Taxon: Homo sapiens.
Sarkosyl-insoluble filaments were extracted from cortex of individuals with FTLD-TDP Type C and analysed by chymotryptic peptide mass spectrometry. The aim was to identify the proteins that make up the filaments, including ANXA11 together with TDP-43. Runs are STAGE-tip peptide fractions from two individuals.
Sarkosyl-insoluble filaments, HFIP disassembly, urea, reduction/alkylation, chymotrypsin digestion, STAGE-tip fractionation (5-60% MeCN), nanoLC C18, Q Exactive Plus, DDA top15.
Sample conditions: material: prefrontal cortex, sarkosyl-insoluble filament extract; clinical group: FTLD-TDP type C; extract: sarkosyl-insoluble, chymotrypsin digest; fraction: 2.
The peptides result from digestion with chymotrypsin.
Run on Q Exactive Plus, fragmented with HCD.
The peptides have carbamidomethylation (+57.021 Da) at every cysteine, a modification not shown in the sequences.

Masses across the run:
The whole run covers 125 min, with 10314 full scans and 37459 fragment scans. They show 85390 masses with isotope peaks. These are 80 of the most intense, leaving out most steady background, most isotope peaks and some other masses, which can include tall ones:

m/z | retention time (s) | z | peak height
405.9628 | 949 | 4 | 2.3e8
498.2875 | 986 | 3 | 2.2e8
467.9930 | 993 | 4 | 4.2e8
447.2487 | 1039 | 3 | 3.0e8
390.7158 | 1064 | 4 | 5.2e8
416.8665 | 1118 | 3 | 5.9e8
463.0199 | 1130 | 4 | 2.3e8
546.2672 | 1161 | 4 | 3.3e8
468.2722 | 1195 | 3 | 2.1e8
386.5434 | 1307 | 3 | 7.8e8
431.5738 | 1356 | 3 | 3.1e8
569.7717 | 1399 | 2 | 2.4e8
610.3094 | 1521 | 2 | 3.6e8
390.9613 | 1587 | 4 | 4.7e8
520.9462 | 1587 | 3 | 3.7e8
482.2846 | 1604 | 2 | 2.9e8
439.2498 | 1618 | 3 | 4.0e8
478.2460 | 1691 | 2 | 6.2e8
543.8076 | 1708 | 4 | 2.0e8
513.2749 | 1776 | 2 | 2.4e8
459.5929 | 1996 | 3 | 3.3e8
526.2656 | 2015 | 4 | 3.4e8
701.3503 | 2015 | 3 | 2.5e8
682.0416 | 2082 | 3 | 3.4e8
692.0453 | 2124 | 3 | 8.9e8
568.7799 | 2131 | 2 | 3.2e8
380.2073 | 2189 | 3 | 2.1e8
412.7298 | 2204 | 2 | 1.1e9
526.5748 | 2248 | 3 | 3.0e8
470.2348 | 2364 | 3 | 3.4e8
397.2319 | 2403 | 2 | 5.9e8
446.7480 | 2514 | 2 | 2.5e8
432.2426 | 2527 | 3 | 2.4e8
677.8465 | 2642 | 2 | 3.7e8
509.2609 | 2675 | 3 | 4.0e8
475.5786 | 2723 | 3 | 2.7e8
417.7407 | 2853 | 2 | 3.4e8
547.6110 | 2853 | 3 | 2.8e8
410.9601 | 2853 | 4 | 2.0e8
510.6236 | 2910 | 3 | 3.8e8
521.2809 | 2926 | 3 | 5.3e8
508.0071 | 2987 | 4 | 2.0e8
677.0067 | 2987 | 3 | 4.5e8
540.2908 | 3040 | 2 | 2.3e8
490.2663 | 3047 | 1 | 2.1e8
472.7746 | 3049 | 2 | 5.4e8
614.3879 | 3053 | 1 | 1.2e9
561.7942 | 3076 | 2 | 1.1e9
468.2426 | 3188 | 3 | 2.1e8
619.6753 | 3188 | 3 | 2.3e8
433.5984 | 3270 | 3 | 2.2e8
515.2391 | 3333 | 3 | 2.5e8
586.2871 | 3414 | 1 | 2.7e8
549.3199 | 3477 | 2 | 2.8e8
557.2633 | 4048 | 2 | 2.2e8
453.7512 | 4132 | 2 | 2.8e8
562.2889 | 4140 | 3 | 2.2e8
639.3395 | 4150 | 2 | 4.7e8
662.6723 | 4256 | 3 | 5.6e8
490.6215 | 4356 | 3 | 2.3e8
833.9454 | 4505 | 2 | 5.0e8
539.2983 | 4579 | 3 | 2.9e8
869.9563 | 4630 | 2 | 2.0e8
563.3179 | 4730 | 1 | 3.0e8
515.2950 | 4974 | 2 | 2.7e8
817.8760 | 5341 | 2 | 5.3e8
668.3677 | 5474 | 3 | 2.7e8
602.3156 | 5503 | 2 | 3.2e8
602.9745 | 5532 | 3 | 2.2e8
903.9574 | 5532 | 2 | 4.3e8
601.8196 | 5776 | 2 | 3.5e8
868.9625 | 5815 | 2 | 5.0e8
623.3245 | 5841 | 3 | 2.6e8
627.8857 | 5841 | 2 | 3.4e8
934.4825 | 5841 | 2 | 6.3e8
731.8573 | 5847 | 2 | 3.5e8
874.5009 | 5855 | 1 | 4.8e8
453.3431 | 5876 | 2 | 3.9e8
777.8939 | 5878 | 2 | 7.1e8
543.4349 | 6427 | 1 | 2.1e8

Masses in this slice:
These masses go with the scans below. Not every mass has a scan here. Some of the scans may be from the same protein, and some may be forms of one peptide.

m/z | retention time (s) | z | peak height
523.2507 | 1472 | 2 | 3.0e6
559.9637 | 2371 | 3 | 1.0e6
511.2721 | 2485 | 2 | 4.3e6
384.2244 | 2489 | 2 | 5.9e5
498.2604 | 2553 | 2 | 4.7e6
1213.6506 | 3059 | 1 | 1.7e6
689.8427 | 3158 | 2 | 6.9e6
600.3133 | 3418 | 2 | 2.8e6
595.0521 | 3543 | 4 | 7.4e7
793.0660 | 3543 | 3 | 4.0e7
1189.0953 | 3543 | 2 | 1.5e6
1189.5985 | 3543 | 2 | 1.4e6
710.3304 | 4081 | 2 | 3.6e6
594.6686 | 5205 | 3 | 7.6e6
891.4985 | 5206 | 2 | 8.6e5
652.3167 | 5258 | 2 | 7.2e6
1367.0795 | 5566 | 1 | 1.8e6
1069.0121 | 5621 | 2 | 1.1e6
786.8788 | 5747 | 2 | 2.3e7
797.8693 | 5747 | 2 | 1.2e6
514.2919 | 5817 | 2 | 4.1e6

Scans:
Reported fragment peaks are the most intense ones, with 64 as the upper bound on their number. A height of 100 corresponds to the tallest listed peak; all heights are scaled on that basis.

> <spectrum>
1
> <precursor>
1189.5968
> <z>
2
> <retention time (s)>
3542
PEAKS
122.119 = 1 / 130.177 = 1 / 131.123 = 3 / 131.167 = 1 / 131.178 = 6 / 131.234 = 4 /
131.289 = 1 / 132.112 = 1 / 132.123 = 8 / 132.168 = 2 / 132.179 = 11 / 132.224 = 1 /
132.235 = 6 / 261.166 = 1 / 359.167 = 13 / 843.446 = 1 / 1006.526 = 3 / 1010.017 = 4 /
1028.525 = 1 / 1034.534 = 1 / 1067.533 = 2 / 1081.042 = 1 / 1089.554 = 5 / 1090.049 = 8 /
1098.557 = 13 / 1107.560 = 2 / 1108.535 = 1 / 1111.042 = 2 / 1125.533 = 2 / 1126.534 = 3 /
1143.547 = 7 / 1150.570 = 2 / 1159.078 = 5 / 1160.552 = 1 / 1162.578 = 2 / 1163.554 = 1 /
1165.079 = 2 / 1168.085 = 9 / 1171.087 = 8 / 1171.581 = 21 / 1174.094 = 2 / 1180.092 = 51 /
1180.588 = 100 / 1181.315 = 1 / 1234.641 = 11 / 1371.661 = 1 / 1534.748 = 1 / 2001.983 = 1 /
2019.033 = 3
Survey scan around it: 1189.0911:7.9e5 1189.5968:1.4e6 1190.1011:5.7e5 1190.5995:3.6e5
Fragment matches: 1006.526 [y8]; 1234.641 [y10]; 1534.748 [y13]; 2019.033 [y17]; 1010.017 [y17²⁺]; 1067.533 [y18²⁺]; 1111.042 [y19²⁺]; 359.167 [b3]; 843.446 [b7]; 1028.525 [b9]; 1143.547 [b10]; 1371.661 [b12]; 1098.557 [b19²⁺]; 2001.983 [y17-NH3]; 1125.533 [b10-H2O]; 1126.534 [b10-NH3]; 1089.554 [b19-H2O²⁺]; 1090.049 [b19-NH3²⁺]; 1180.092 [precursor-H2O²⁺]; 1180.588 [precursor-NH3²⁺]
Call: RSDSQLRNADVELQQRAVEY selected as M+1
Certainty: good, 90%

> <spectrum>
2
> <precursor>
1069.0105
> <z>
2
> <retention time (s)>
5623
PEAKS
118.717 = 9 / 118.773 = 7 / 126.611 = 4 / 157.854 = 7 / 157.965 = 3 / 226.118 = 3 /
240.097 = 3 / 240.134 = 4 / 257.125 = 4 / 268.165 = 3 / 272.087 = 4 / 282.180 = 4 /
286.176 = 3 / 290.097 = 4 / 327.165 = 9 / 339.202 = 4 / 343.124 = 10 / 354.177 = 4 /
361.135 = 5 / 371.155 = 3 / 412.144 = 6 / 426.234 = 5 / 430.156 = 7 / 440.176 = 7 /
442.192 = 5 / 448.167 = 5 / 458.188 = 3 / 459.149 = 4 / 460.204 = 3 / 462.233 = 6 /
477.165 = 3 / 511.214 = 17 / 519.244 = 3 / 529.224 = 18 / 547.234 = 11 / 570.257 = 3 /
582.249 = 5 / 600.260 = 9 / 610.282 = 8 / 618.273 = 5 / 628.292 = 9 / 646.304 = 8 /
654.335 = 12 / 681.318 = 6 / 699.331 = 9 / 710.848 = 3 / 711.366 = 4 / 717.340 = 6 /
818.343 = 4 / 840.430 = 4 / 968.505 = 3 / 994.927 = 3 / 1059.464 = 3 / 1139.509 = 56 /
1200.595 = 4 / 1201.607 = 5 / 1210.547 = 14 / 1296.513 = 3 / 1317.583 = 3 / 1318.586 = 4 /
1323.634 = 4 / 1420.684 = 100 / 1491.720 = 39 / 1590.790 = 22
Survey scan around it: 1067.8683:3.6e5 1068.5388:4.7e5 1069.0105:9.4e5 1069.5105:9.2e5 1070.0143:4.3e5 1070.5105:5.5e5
Fragment matches: 654.335 [y5]; 1139.509 [y10]; 570.257 [y10²⁺]; 1210.547 [y11]; 1323.634 [y12]; 1420.684 [y13]; 710.848 [y13²⁺]; 1491.720 [y14]; 1590.790 [y15]; 290.097 [b3]; 361.135 [b4]; 448.167 [b5]; 547.234 [b6]; 646.304 [b7]; 717.340 [b8]; 272.087 [b3-H2O]; 343.124 [b4-H2O]; 430.156 [b5-H2O]; 529.224 [b6-H2O]; 628.292 [b7-H2O]; 699.331 [b8-H2O]; 519.244 [a6]; 226.118 [int(APG)]; 268.165 [int(VAP)]; 282.180 [int(APL)]; 286.176 [int(SVV)]; 339.202 [int(LAPG)]; 371.155 [int(PGSE)]
Call: SDSASVVAPLAPGSEDNFARF
Certainty: firm, 99%

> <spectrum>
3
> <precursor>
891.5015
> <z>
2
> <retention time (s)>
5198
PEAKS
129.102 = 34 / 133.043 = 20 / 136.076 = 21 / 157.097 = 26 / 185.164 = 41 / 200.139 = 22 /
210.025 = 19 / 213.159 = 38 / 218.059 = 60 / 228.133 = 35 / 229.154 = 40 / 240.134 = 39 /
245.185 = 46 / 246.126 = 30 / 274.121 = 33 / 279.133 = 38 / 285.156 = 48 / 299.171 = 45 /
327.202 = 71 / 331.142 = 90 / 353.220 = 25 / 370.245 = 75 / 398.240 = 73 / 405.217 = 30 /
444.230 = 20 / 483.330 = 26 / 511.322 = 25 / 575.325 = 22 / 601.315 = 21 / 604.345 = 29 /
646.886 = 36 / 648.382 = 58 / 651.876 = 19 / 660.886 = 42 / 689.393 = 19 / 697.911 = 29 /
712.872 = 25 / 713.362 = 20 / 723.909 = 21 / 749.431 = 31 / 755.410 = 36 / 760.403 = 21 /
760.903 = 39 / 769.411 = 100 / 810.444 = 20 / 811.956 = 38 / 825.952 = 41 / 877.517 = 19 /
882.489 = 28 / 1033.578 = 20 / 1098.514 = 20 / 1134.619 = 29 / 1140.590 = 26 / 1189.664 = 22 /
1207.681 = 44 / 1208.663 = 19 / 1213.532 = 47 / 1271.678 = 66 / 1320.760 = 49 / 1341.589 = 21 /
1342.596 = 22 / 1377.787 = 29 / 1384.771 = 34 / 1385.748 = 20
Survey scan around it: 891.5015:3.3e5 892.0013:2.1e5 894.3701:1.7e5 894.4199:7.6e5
Fragment matches: 245.185 [y2]; 405.217 [y3]; 575.325 [y5]; 1033.578 [y9]; 1134.619 [y10]; 1271.678 [y11]; 1384.771 [y12]; 157.097 [b2]; 228.133 [b3]; 285.156 [b4]; 398.240 [b5]; 511.322 [b6]; 648.382 [b7]; 749.431 [b8]; 877.517 [b9]; 1207.681 [b12]; 604.345 [b12²⁺]; 1320.760 [b13]; 660.886 [b13²⁺]; 1377.787 [b14]; 689.393 [b14²⁺]; 769.411 [b15²⁺]; 825.952 [b16²⁺]; 444.230 [y4-H2O]; 1189.664 [b12-H2O]; 651.876 [b13-H2O²⁺]; 760.403 [b15-H2O²⁺]; 760.903 [b15-NH3²⁺]; 129.102 [a2]; 200.139 [a3]; 370.245 [a5]; 483.330 [a6]; 882.489 [precursor-H2O²⁺]; 218.059 [int(GC)]; 246.126 [int(CL-CO)]; 274.121 [int(CL)]; 299.171 [int(QIG)]; 331.142 [int(IGC)]; 133.043 [immonium C(cam)]
Call: VGAGIIHTKTTQIGCLL
Certainty: firm, 99%

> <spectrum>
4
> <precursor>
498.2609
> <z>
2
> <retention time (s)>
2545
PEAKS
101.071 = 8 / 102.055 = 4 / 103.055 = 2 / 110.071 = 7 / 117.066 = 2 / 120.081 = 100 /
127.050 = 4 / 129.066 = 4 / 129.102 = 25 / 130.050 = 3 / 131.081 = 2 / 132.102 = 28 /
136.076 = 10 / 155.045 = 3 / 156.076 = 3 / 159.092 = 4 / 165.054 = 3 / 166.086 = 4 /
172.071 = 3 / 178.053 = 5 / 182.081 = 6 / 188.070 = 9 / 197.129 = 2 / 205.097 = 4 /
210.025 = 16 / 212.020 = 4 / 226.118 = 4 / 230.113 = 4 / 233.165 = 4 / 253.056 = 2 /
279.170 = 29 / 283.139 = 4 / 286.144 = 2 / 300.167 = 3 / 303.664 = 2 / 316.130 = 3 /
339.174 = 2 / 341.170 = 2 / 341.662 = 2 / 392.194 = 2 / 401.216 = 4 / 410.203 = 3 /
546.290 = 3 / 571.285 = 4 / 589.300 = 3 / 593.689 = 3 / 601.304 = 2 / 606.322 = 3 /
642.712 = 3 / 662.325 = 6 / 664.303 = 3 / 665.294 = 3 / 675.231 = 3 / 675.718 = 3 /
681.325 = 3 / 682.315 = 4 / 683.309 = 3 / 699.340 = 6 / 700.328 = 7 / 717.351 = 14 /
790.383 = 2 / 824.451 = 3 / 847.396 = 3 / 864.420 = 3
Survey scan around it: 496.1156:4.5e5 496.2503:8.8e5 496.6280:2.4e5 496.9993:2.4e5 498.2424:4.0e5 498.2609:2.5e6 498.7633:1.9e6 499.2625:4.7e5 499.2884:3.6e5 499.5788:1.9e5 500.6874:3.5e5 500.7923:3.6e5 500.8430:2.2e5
Fragment matches: 132.102 [y1]; 279.170 [y2]; 824.451 [y7]; 172.071 [b2]; 300.167 [b3]; 401.216 [b4]; 589.300 [b6]; 717.351 [b7]; 864.420 [b8]; 155.045 [b2-NH3]; 283.139 [b3-NH3]; 571.285 [b6-H2O]; 286.144 [b6-H2O²⁺]; 699.340 [b7-H2O]; 700.328 [b7-NH3]; 847.396 [b8-NH3]; 230.113 [int(TQ)]; 101.071 [immonium Q]; 120.081 [immonium F]
Call: GNKTSTQFL
Certainty: firm, 99%

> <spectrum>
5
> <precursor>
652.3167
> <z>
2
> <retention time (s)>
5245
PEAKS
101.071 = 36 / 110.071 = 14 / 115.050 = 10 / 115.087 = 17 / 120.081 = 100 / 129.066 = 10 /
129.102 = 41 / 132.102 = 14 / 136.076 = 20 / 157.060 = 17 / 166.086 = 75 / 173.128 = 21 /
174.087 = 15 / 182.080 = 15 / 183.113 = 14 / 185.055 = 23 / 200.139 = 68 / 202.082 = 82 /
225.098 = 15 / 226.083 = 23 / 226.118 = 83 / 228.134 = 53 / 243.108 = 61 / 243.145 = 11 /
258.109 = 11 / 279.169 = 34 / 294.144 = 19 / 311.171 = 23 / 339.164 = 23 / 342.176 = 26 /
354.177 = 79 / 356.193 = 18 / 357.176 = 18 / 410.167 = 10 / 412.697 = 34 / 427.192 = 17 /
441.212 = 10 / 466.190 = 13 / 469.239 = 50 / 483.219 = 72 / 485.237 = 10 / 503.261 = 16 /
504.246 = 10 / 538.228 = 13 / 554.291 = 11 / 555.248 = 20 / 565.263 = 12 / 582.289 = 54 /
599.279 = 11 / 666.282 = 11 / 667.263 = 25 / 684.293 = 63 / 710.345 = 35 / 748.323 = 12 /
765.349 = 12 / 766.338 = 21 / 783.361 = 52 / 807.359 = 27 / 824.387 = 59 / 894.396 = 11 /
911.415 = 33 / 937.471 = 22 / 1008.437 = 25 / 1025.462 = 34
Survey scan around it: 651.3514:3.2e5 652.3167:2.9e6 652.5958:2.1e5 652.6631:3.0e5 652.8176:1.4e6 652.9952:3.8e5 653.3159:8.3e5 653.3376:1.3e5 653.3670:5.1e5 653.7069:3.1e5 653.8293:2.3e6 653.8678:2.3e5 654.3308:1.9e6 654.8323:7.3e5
Fragment matches: 166.086 [y1]; 279.169 [y2]; 202.082 [b2]; 427.192 [b4]; 555.248 [b5]; 684.293 [b6]; 783.361 [b7]; 911.415 [b8]; 1025.462 [b9]; 503.261 [y4-H2O]; 504.246 [y4-NH3]; 185.055 [b2-NH3]; 410.167 [b4-NH3]; 538.228 [b5-NH3]; 666.282 [b6-H2O]; 667.263 [b6-NH3]; 765.349 [b7-H2O]; 766.338 [b7-NH3]; 894.396 [b8-NH3]; 1008.437 [b9-NH3]; 174.087 [a2]; 339.164 [int(QEV-H2O)]; 342.176 [int(VQN)]; 354.177 [int(PQQ)]; 356.193 [int(QNI)]; 357.176 [int(QEV)]; 483.219 [int(PQQE)]; 485.237 [int(QQEV)]; 582.289 [int(PQQEV)]; 710.345 [int(PQQEVQ)]; 101.071 [immonium Q]; 120.081 [immonium F]
Call: SNPQQEVQNIF
Certainty: firm, 99%

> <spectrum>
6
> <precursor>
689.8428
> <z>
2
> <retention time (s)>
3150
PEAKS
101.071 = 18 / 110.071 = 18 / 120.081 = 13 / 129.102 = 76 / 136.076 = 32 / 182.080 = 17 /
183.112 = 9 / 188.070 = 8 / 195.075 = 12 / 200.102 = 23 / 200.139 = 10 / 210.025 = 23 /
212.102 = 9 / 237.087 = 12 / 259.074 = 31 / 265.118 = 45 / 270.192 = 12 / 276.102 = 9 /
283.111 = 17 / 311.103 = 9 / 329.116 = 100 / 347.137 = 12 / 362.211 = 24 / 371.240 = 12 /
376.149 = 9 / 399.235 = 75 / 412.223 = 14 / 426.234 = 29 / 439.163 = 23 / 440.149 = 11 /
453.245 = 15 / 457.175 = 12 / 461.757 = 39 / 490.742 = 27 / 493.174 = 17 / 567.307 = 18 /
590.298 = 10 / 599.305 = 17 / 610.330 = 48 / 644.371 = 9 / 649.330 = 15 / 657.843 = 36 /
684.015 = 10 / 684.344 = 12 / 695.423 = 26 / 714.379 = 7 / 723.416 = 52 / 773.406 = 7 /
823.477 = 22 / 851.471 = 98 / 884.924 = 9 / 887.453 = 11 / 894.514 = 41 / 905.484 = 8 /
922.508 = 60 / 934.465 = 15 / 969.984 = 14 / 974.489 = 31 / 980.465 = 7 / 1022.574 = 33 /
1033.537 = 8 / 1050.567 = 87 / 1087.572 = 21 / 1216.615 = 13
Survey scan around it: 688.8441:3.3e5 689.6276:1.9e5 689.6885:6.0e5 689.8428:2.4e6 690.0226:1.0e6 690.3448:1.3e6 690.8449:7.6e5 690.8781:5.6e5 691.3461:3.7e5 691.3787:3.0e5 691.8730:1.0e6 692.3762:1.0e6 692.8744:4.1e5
Fragment matches: 182.080 [y1]; 329.116 [y2]; 457.175 [y3]; 270.192 [b2]; 399.235 [b3]; 610.330 [b5]; 723.416 [b6]; 362.211 [b6²⁺]; 851.471 [b7]; 426.234 [b7²⁺]; 922.508 [b8]; 461.757 [b8²⁺]; 1050.567 [b9]; 599.305 [b10²⁺]; 265.118 [y2-CH4SO]; 311.103 [y2-H2O]; 439.163 [y3-H2O]; 440.149 [y3-NH3]; 905.484 [b8-NH3]; 453.245 [b8-NH3²⁺]; 1033.537 [b9-NH3]; 590.298 [b10-H2O²⁺]; 371.240 [a3]; 695.423 [a6]; 823.477 [a7]; 894.514 [a8]; 1022.574 [a9]; 657.843 [precursor-CH4SO²⁺]; 200.102 [int(QA)]; 212.102 [int(PN)]; 276.102 [int(QM(+15.99))]; 347.137 [int(AQM(+15.99))]; 101.071 [immonium Q]; 136.076 [immonium Y]
Call: RLEPNLQAQM(+15.99)Y
Certainty: firm, 99%

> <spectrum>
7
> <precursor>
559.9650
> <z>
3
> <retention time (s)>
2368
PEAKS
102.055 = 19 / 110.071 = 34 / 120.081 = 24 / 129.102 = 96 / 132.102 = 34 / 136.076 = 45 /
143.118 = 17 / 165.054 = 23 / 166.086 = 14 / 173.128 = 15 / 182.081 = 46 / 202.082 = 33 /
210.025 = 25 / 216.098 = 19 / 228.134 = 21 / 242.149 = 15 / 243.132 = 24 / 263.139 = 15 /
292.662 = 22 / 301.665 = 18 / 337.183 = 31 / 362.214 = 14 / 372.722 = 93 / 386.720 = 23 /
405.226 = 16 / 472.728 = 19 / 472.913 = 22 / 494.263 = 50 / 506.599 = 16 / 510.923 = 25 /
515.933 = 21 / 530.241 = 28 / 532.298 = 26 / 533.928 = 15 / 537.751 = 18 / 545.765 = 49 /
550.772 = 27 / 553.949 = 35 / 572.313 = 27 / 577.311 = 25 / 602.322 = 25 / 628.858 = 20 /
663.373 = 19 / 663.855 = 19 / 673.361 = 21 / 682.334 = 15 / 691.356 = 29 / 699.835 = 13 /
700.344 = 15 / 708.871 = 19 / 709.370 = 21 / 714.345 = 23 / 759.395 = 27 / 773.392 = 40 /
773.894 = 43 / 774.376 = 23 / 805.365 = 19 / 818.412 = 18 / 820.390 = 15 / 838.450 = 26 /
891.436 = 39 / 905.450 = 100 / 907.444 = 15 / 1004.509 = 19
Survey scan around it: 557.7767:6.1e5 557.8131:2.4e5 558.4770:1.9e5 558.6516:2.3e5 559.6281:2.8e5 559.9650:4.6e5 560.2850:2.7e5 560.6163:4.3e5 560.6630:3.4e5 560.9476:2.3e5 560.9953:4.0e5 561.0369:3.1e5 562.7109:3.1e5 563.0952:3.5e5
Fragment matches: 132.102 [y1]; 818.412 [y6]; 905.450 [y7]; 1004.509 [y8]; 602.322 [b5]; 301.665 [b5²⁺]; 673.361 [b6]; 337.183 [b6²⁺]; 386.720 [b7²⁺]; 494.263 [b9²⁺]; 572.313 [b10²⁺]; 628.858 [b11²⁺]; 708.871 [b12²⁺]; 773.392 [b13²⁺]; 243.132 [y2-H2O]; 292.662 [b5-H2O²⁺]; 553.949 [precursor-NH3³⁺]; 102.055 [immonium E]; 709.370 [b12²⁺ iso1]; 773.894 [b13²⁺ iso1]
Call: RTSKEAVSQRLCEL selected as M+1
Certainty: firm, 99%

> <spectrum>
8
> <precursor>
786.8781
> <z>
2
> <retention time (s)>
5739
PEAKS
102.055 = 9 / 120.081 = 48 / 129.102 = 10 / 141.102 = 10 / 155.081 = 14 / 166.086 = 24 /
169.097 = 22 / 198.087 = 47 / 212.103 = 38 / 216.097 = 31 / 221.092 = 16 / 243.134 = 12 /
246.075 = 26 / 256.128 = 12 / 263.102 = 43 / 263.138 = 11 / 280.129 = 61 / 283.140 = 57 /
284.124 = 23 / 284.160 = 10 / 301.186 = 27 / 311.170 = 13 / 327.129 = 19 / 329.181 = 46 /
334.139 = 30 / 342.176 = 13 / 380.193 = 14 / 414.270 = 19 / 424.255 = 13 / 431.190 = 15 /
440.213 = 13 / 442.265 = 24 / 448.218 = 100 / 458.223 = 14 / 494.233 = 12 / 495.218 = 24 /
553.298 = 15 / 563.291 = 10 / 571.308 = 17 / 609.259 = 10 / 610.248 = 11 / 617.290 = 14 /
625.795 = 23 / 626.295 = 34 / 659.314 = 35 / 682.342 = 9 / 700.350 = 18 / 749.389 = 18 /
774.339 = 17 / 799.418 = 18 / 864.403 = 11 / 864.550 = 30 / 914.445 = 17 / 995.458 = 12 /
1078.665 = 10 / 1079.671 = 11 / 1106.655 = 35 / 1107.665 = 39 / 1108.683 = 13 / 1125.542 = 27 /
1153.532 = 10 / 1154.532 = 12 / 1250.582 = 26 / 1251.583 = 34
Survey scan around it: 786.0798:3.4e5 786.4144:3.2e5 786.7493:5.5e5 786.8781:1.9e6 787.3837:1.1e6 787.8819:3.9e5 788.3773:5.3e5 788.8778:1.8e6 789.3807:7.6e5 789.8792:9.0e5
Fragment matches: 166.086 [y1]; 280.129 [y2]; 448.218 [y4]; 659.314 [y6]; 774.339 [y7]; 216.097 [b3]; 329.181 [b4]; 442.265 [b5]; 571.308 [b6]; 700.350 [b7]; 799.418 [b8]; 914.445 [b9]; 1125.542 [b11]; 263.102 [y2-NH3]; 334.139 [y3-NH3]; 431.190 [y4-NH3]; 198.087 [b3-H2O]; 311.170 [b4-H2O]; 424.255 [b5-H2O]; 553.298 [b6-H2O]; 682.342 [b7-H2O]; 301.186 [a4]; 414.270 [a5]; 141.102 [int(PA-CO)]; 169.097 [int(PA)]; 212.103 [int(PN)]; 243.134 [int(LE)]; 283.140 [int(NPA)]; 327.129 [int(DPN)]; 380.193 [int(PNPA)]; 494.233 [int(PNPAN)]; 102.055 [immonium E]; 120.081 [immonium F]
Call: GSALLEEVDPNPANF
Certainty: firm, 99%

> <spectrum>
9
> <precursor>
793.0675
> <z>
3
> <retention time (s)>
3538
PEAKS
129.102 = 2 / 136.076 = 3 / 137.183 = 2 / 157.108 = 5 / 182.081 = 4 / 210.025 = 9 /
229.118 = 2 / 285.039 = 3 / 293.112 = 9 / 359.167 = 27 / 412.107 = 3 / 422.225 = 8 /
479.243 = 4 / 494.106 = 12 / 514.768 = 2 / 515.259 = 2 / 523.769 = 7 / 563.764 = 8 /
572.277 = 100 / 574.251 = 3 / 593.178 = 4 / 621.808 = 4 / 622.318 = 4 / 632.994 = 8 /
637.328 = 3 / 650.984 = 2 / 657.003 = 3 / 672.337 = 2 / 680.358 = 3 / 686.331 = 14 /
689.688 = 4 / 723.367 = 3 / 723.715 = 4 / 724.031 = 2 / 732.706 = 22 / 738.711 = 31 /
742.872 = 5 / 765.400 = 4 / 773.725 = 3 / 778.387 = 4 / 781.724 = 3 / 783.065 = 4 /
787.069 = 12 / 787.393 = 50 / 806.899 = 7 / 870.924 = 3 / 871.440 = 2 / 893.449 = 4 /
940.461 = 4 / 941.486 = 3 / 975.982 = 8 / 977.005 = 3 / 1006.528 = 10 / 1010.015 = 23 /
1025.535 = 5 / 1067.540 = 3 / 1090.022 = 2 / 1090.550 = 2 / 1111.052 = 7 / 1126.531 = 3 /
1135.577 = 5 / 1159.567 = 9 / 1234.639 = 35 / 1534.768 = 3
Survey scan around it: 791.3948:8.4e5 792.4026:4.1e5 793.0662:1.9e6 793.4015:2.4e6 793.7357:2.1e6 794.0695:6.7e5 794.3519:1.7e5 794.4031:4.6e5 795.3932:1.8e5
Fragment matches: 182.081 [y1]; 637.328 [y5]; 765.400 [y6]; 893.449 [y7]; 1006.528 [y8]; 1135.577 [y9]; 1234.639 [y10]; 1534.768 [y13]; 1010.015 [y17²⁺]; 1067.540 [y18²⁺]; 1111.052 [y19²⁺]; 359.167 [b3]; 574.251 [b5]; 422.225 [b7²⁺]; 479.243 [b8²⁺]; 514.768 [b9²⁺]; 572.277 [b10²⁺]; 621.808 [b11²⁺]; 686.331 [b12²⁺]; 742.872 [b13²⁺]; 806.899 [b14²⁺]; 870.924 [b15²⁺]; 293.112 [y2-H2O]; 940.461 [b8-NH3]; 1126.531 [b10-NH3]; 563.764 [b10-NH3²⁺]; 975.982 [b17-NH3²⁺]; 1025.535 [b18-NH3²⁺]; 787.069 [precursor-H2O³⁺]; 787.393 [precursor-NH3³⁺]; 229.118 [int(VE)]; 136.076 [immonium Y]
Call: RSDSQLRNADVELQQRAVEY
Certainty: firm, 99%

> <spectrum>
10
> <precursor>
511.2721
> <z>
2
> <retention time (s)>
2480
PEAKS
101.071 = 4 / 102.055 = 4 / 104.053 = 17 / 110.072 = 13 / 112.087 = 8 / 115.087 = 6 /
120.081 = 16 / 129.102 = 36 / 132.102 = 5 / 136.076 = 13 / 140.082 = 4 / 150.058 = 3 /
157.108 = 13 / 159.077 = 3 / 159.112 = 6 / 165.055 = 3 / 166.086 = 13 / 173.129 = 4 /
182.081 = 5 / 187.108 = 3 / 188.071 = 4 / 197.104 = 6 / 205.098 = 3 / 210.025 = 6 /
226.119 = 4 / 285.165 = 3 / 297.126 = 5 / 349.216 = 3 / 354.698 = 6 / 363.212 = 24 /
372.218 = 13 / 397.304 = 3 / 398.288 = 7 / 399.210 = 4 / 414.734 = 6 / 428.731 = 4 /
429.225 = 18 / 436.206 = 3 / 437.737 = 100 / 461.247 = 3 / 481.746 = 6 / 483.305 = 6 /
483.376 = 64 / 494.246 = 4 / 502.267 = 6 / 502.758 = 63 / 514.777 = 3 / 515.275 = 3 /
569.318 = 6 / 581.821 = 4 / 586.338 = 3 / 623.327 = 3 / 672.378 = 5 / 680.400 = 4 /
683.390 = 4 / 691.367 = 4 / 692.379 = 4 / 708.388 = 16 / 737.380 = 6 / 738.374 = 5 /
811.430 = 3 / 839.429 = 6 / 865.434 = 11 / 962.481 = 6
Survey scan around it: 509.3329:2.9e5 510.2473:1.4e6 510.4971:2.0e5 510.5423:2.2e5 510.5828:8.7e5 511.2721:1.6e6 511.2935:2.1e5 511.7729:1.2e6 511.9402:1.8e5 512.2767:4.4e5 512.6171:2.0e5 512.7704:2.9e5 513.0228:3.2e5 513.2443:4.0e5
Fragment matches: 166.086 [y1]; 297.126 [y2]; 623.327 [y5]; 737.380 [y6]; 865.434 [y7]; 285.165 [b2]; 399.210 [b3]; 569.318 [b5]; 363.212 [b6²⁺]; 428.731 [b7²⁺]; 436.206 [y3-NH3]; 708.388 [b6-NH3]; 354.698 [b6-NH3²⁺]; 839.429 [b7-NH3]; 502.267 [precursor-H2O²⁺]; 502.758 [precursor-NH3²⁺]; 101.071 [immonium Q]; 104.053 [immonium M]; 112.087 [immonium R-NH3]; 120.081 [immonium F]
Call: RQNLGRMF
Certainty: firm, 99%

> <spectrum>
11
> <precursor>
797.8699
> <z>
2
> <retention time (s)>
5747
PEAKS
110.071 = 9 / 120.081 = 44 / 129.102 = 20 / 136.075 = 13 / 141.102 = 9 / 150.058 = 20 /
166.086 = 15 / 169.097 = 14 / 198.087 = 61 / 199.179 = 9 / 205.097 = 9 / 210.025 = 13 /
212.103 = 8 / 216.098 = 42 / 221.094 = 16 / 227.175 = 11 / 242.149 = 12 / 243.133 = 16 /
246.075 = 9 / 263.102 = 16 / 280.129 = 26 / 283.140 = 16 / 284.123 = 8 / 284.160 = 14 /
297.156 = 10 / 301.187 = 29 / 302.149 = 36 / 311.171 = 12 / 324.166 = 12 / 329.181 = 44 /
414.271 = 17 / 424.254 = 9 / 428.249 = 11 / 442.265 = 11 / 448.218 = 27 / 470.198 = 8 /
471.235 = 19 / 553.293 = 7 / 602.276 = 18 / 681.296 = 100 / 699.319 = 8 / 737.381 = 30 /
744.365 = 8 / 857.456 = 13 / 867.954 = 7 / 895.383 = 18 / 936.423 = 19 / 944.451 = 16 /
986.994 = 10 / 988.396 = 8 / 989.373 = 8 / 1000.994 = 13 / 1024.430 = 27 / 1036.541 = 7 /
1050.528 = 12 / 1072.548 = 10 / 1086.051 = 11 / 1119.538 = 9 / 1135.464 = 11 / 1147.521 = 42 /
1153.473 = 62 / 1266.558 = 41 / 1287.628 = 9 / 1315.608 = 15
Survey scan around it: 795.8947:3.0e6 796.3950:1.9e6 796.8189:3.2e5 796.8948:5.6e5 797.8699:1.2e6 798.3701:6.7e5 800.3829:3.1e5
Compared with scan 8, this peptide measures about 21.98 Da heavier. The peaks in common include scan 8's b3, b4, b5, y1, y2 and y4. Shifted by that mass: that scan's b9 to 936.423, b11 to 1147.521.
Fragment matches: 166.086 [y1]; 280.129 [y2]; 448.218 [y4]; 895.383 [y8]; 1024.430 [y9]; 1153.473 [y10]; 1266.558 [y11]; 216.098 [b3]; 329.181 [b4]; 442.265 [b5]; 936.423 [b9]; 1147.521 [b11]; 1315.608 [b13]; 263.102 [y2-NH3]; 1135.464 [y10-H2O]; 198.087 [b3-H2O]; 311.171 [b4-H2O]; 424.254 [b5-H2O]; 553.293 [b6-H2O]; 301.187 [a4]; 414.271 [a5]; 141.102 [int(PA-CO)]; 169.097 [int(PA)]; 199.179 [int(LL-CO)]; 212.103 [int(PN)]; 227.175 [int(LL)]; 243.133 [int(LE)]; 283.140 [int(NPA)]; 120.081 [immonium F]
Call: GSALLEEVDPNPANF, carrying a sodium ion in place of a proton (+21.982 Da) at an undetermined site
Certainty: good, 90%

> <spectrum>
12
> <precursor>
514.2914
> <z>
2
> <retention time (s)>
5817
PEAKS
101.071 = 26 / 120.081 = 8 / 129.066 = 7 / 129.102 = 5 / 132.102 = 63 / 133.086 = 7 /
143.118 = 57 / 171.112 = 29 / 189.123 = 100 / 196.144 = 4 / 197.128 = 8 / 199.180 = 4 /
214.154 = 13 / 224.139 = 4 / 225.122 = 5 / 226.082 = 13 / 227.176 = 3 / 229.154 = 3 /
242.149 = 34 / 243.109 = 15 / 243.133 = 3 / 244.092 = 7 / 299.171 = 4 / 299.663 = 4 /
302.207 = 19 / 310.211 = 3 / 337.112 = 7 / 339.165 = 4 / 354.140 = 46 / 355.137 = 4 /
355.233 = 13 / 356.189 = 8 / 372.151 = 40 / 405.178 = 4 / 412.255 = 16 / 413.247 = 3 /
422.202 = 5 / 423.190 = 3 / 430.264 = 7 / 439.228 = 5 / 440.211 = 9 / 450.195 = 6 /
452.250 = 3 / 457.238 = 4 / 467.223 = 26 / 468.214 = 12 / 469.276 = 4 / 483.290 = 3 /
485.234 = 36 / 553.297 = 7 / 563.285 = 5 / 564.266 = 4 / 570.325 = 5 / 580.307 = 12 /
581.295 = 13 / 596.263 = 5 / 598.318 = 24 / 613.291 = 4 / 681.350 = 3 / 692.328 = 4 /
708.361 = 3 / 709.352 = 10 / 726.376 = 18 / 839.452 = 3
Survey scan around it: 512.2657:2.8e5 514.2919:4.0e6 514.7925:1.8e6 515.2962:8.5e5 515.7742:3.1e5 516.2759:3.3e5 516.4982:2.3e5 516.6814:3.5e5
Fragment matches: 132.102 [y1]; 189.123 [y2]; 302.207 [y3]; 430.264 [y4]; 244.092 [b2]; 372.151 [b3]; 485.234 [b4]; 598.318 [b5]; 726.376 [b6]; 839.452 [b7]; 171.112 [y2-H2O]; 412.255 [y4-H2O]; 226.082 [b2-H2O]; 354.140 [b3-H2O]; 467.223 [b4-H2O]; 580.307 [b5-H2O]; 581.295 [b5-NH3]; 708.361 [b6-H2O]; 709.352 [b6-NH3]; 457.238 [a4]; 570.325 [a5]; 199.180 [int(LL-CO)]; 214.154 [int(QL-CO)]; 227.176 [int(LL)]; 242.149 [int(QL)]; 243.109 [int(NQ)]; 299.171 [int(QIG)]; 355.233 [int(QLL)]; 469.276 [int(NQLL)]; 483.290 [int(QLLQ)]; 101.071 [immonium Q]
Call: ENQLLQIGL
Certainty: firm, 99%

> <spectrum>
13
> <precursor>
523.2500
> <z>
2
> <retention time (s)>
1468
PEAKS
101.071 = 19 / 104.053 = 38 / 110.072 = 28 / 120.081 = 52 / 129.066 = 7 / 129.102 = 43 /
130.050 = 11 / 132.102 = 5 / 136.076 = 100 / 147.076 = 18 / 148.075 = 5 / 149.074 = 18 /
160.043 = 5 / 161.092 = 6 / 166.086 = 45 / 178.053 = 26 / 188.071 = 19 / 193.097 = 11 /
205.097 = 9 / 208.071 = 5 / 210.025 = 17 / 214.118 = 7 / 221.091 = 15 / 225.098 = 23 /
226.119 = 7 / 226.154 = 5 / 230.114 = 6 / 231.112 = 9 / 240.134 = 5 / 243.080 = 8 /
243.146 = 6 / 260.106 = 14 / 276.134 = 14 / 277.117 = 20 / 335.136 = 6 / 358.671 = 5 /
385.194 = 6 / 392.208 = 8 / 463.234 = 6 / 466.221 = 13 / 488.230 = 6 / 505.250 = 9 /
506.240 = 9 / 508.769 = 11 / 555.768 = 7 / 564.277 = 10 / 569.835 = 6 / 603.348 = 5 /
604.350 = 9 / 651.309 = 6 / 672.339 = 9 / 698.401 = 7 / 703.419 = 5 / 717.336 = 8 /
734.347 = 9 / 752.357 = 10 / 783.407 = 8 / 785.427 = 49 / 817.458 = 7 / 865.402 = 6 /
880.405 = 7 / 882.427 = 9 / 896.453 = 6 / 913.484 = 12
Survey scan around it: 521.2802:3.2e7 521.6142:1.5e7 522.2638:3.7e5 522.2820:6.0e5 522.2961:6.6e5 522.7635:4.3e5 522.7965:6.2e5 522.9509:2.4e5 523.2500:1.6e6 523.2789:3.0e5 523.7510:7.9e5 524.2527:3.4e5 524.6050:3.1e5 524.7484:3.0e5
Fragment matches: 166.086 [y1]; 882.427 [y8]; 221.091 [b2]; 335.136 [b3]; 463.234 [b4]; 564.277 [b5]; 651.309 [b6]; 752.357 [b7]; 880.405 [b8]; 148.075 [y1-H2O]; 276.134 [y2-H2O]; 277.117 [y2-NH3]; 865.402 [y8-NH3]; 734.347 [b7-H2O]; 193.097 [a2]; 101.071 [immonium Q]; 120.081 [immonium F]; 136.076 [immonium Y]
Call: YGNKTSTQF
Certainty: firm, 99%

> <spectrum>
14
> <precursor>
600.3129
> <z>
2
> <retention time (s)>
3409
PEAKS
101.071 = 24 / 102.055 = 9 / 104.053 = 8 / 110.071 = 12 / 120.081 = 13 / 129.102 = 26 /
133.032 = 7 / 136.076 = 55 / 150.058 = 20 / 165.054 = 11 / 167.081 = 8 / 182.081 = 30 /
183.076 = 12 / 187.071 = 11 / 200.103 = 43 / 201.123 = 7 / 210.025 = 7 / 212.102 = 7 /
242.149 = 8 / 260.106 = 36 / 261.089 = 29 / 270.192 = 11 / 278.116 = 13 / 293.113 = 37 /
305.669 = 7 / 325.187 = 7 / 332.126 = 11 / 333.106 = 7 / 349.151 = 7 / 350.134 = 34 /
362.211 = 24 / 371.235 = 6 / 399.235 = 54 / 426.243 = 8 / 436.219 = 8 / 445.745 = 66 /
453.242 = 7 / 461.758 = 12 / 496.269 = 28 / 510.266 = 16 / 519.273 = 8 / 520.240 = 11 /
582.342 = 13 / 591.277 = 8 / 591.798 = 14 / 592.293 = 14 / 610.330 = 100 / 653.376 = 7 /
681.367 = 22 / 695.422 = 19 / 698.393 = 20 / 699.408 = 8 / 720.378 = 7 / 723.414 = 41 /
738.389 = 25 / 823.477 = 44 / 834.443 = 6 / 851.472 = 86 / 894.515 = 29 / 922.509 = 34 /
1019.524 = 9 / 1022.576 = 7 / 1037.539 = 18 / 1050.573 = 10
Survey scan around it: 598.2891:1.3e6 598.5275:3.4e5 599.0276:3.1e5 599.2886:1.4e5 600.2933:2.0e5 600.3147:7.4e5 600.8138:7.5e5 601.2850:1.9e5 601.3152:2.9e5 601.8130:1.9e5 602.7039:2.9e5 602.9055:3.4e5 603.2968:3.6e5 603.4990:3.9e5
Relative to scan 6, this peptide measures about 179.06 Da lighter. Shared peaks include scan 6's b5, b6, b6²⁺, b7, b7²⁺, b8, b8²⁺ and b9. Shifted by that mass: that scan's y2 to 150.058 (y1 here), y3 to 278.116 (y2 here).
Fragment matches: 150.058 [y1]; 278.116 [y2]; 349.151 [y3]; 270.192 [b2]; 399.235 [b3]; 610.330 [b5]; 305.669 [b5²⁺]; 723.414 [b6]; 362.211 [b6²⁺]; 851.472 [b7]; 426.243 [b7²⁺]; 922.509 [b8]; 461.758 [b8²⁺]; 1050.573 [b9]; 260.106 [y2-H2O]; 261.089 [y2-NH3]; 332.126 [y3-NH3]; 834.443 [b7-NH3]; 453.242 [b8-NH3²⁺]; 695.422 [a6]; 823.477 [a7]; 894.515 [a8]; 1022.576 [a9]; 591.798 [precursor-NH3²⁺]; 325.187 [int(PNL)]; 101.071 [immonium Q]; 102.055 [immonium E]; 104.053 [immonium M]
Call: RLEPNLQAQM
Certainty: firm, 99%

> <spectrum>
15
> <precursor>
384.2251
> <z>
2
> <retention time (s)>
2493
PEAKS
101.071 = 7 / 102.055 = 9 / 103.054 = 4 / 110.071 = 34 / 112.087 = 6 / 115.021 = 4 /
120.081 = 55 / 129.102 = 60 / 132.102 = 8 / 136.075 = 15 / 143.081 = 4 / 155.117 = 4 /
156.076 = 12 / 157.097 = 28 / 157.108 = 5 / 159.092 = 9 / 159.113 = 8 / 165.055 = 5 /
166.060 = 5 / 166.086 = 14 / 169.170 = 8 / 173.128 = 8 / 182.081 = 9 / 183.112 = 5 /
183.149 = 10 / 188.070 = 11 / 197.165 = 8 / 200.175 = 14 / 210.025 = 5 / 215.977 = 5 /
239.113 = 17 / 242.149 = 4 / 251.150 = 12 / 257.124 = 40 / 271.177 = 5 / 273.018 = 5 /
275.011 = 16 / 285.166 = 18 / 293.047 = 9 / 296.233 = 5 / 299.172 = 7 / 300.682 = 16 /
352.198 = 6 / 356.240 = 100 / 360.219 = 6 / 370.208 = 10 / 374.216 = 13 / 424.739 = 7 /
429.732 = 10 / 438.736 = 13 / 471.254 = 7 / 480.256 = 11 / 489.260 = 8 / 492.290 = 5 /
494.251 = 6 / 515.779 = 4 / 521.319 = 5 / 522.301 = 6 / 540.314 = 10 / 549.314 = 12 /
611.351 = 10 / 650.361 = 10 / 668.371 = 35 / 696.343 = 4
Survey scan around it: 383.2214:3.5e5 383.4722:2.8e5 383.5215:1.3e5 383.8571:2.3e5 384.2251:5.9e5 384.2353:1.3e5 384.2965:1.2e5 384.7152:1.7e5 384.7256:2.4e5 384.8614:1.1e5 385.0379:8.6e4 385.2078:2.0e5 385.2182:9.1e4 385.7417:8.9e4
Compared with scan 3, the neutral mass is about 1014.55 Da lighter. Shared peaks include scan 3's b2. Shifted by that mass: scan 3's y11 to 257.124 (y2 here), y12 to 370.208 (y3 here).
Fragment matches: 257.124 [y2]; 370.208 [y3]; 242.149 [y4²⁺]; 540.314 [y5]; 611.351 [y6]; 668.371 [y7]; 157.097 [b2]; 102.055 [y1-H2O]; 239.113 [y2-H2O]; 352.198 [y3-H2O]; 522.301 [y5-H2O]; 650.361 [y7-H2O]; 129.102 [a2]; 299.172 [int(GAGI)]; 110.071 [immonium H]
Call: VGAGIIHT
Certainty: firm, 99%

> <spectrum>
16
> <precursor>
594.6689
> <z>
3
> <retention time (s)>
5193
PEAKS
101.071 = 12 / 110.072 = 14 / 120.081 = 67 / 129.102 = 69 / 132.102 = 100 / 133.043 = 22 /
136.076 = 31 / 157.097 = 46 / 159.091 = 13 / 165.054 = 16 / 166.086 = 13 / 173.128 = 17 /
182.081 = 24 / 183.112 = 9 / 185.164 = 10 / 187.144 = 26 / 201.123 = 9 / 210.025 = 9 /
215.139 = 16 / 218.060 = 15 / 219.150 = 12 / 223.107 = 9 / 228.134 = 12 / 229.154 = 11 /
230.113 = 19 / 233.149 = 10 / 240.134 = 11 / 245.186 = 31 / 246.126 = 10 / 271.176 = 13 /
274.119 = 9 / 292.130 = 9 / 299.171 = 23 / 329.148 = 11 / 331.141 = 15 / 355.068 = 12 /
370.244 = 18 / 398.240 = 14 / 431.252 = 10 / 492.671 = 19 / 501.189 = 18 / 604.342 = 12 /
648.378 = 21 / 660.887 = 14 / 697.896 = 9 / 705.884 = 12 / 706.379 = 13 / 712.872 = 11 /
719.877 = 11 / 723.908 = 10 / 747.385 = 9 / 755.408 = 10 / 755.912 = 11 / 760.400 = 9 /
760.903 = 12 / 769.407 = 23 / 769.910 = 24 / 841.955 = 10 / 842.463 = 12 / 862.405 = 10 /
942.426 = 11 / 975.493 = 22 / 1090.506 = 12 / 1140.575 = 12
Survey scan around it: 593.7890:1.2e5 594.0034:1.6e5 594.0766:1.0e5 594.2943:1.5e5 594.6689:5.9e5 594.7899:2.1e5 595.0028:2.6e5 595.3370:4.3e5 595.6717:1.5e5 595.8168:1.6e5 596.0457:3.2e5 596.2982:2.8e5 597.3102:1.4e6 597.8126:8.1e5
The same neutral mass as scan 3, in a different charge state and at about the same time. The peaks in common include scan 3's b2, b3, b5, b7, b12²⁺, b13²⁺, b15²⁺ and y2.
Fragment matches: 132.102 [y1]; 245.186 [y2]; 157.097 [b2]; 228.134 [b3]; 398.240 [b5]; 648.378 [b7]; 604.342 [b12²⁺]; 660.887 [b13²⁺]; 769.407 [b15²⁺]; 760.400 [b15-H2O²⁺]; 760.903 [b15-NH3²⁺]; 129.102 [a2]; 370.244 [a5]; 299.171 [int(QIG)]; 331.141 [int(IGC)]; 101.071 [immonium Q]; 110.072 [immonium H]; 133.043 [immonium C(cam)]; 769.910 [b15²⁺ iso1]
Call: VGAGIIHTKTTQIGCLL
Certainty: firm, 99%

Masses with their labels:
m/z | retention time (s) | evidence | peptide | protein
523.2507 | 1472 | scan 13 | YGNKTSTQF | AP2A2
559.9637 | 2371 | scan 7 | RTSKEAVSQRLCEL selected as M+1 | AP2A2
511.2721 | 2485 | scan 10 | RQNLGRMF | AP2A2
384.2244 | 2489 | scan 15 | VGAGIIHT | AP2A2
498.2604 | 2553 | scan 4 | GNKTSTQFL | AP2A2
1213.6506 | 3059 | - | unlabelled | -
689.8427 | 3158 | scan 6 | RLEPNLQAQM(+15.99)Y | AP2A2
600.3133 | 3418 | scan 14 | RLEPNLQAQM | AP2A2
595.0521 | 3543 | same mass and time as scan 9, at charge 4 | RSDSQLRNADVELQQRAVEY | AP2A2
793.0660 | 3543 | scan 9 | RSDSQLRNADVELQQRAVEY | AP2A2
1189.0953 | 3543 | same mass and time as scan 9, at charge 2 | RSDSQLRNADVELQQRAVEY | AP2A2
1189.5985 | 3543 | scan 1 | RSDSQLRNADVELQQRAVEY selected as M+1 | AP2A2
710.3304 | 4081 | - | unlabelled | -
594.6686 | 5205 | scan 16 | VGAGIIHTKTTQIGCLL | AP2A2
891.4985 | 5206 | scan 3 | VGAGIIHTKTTQIGCLL | AP2A2
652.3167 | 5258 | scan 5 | SNPQQEVQNIF | AP2A2
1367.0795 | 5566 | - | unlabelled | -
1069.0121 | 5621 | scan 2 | SDSASVVAPLAPGSEDNFARF | AP2A2
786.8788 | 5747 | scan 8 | GSALLEEVDPNPANF | AP2A2
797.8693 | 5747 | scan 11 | GSALLEEVDPNPANF plus a sodium ion in place of a proton (+21.982 Da), site not determined | AP2A2
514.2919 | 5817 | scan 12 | ENQLLQIGL | AP2A2

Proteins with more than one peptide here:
- Scans 1, 2, 3, 4, 5, 6, 7, 8, 9, 10, 11, 12, 13, 14, 15 and 16: 13 peptides of AP-2 complex subunit alpha-2 (AP2A2, O94973). These scans cover residues 563-582, 689-709, 719-727, 732-739, 742-751, 845-855, 874-916 and 921-934 of its 939 residues.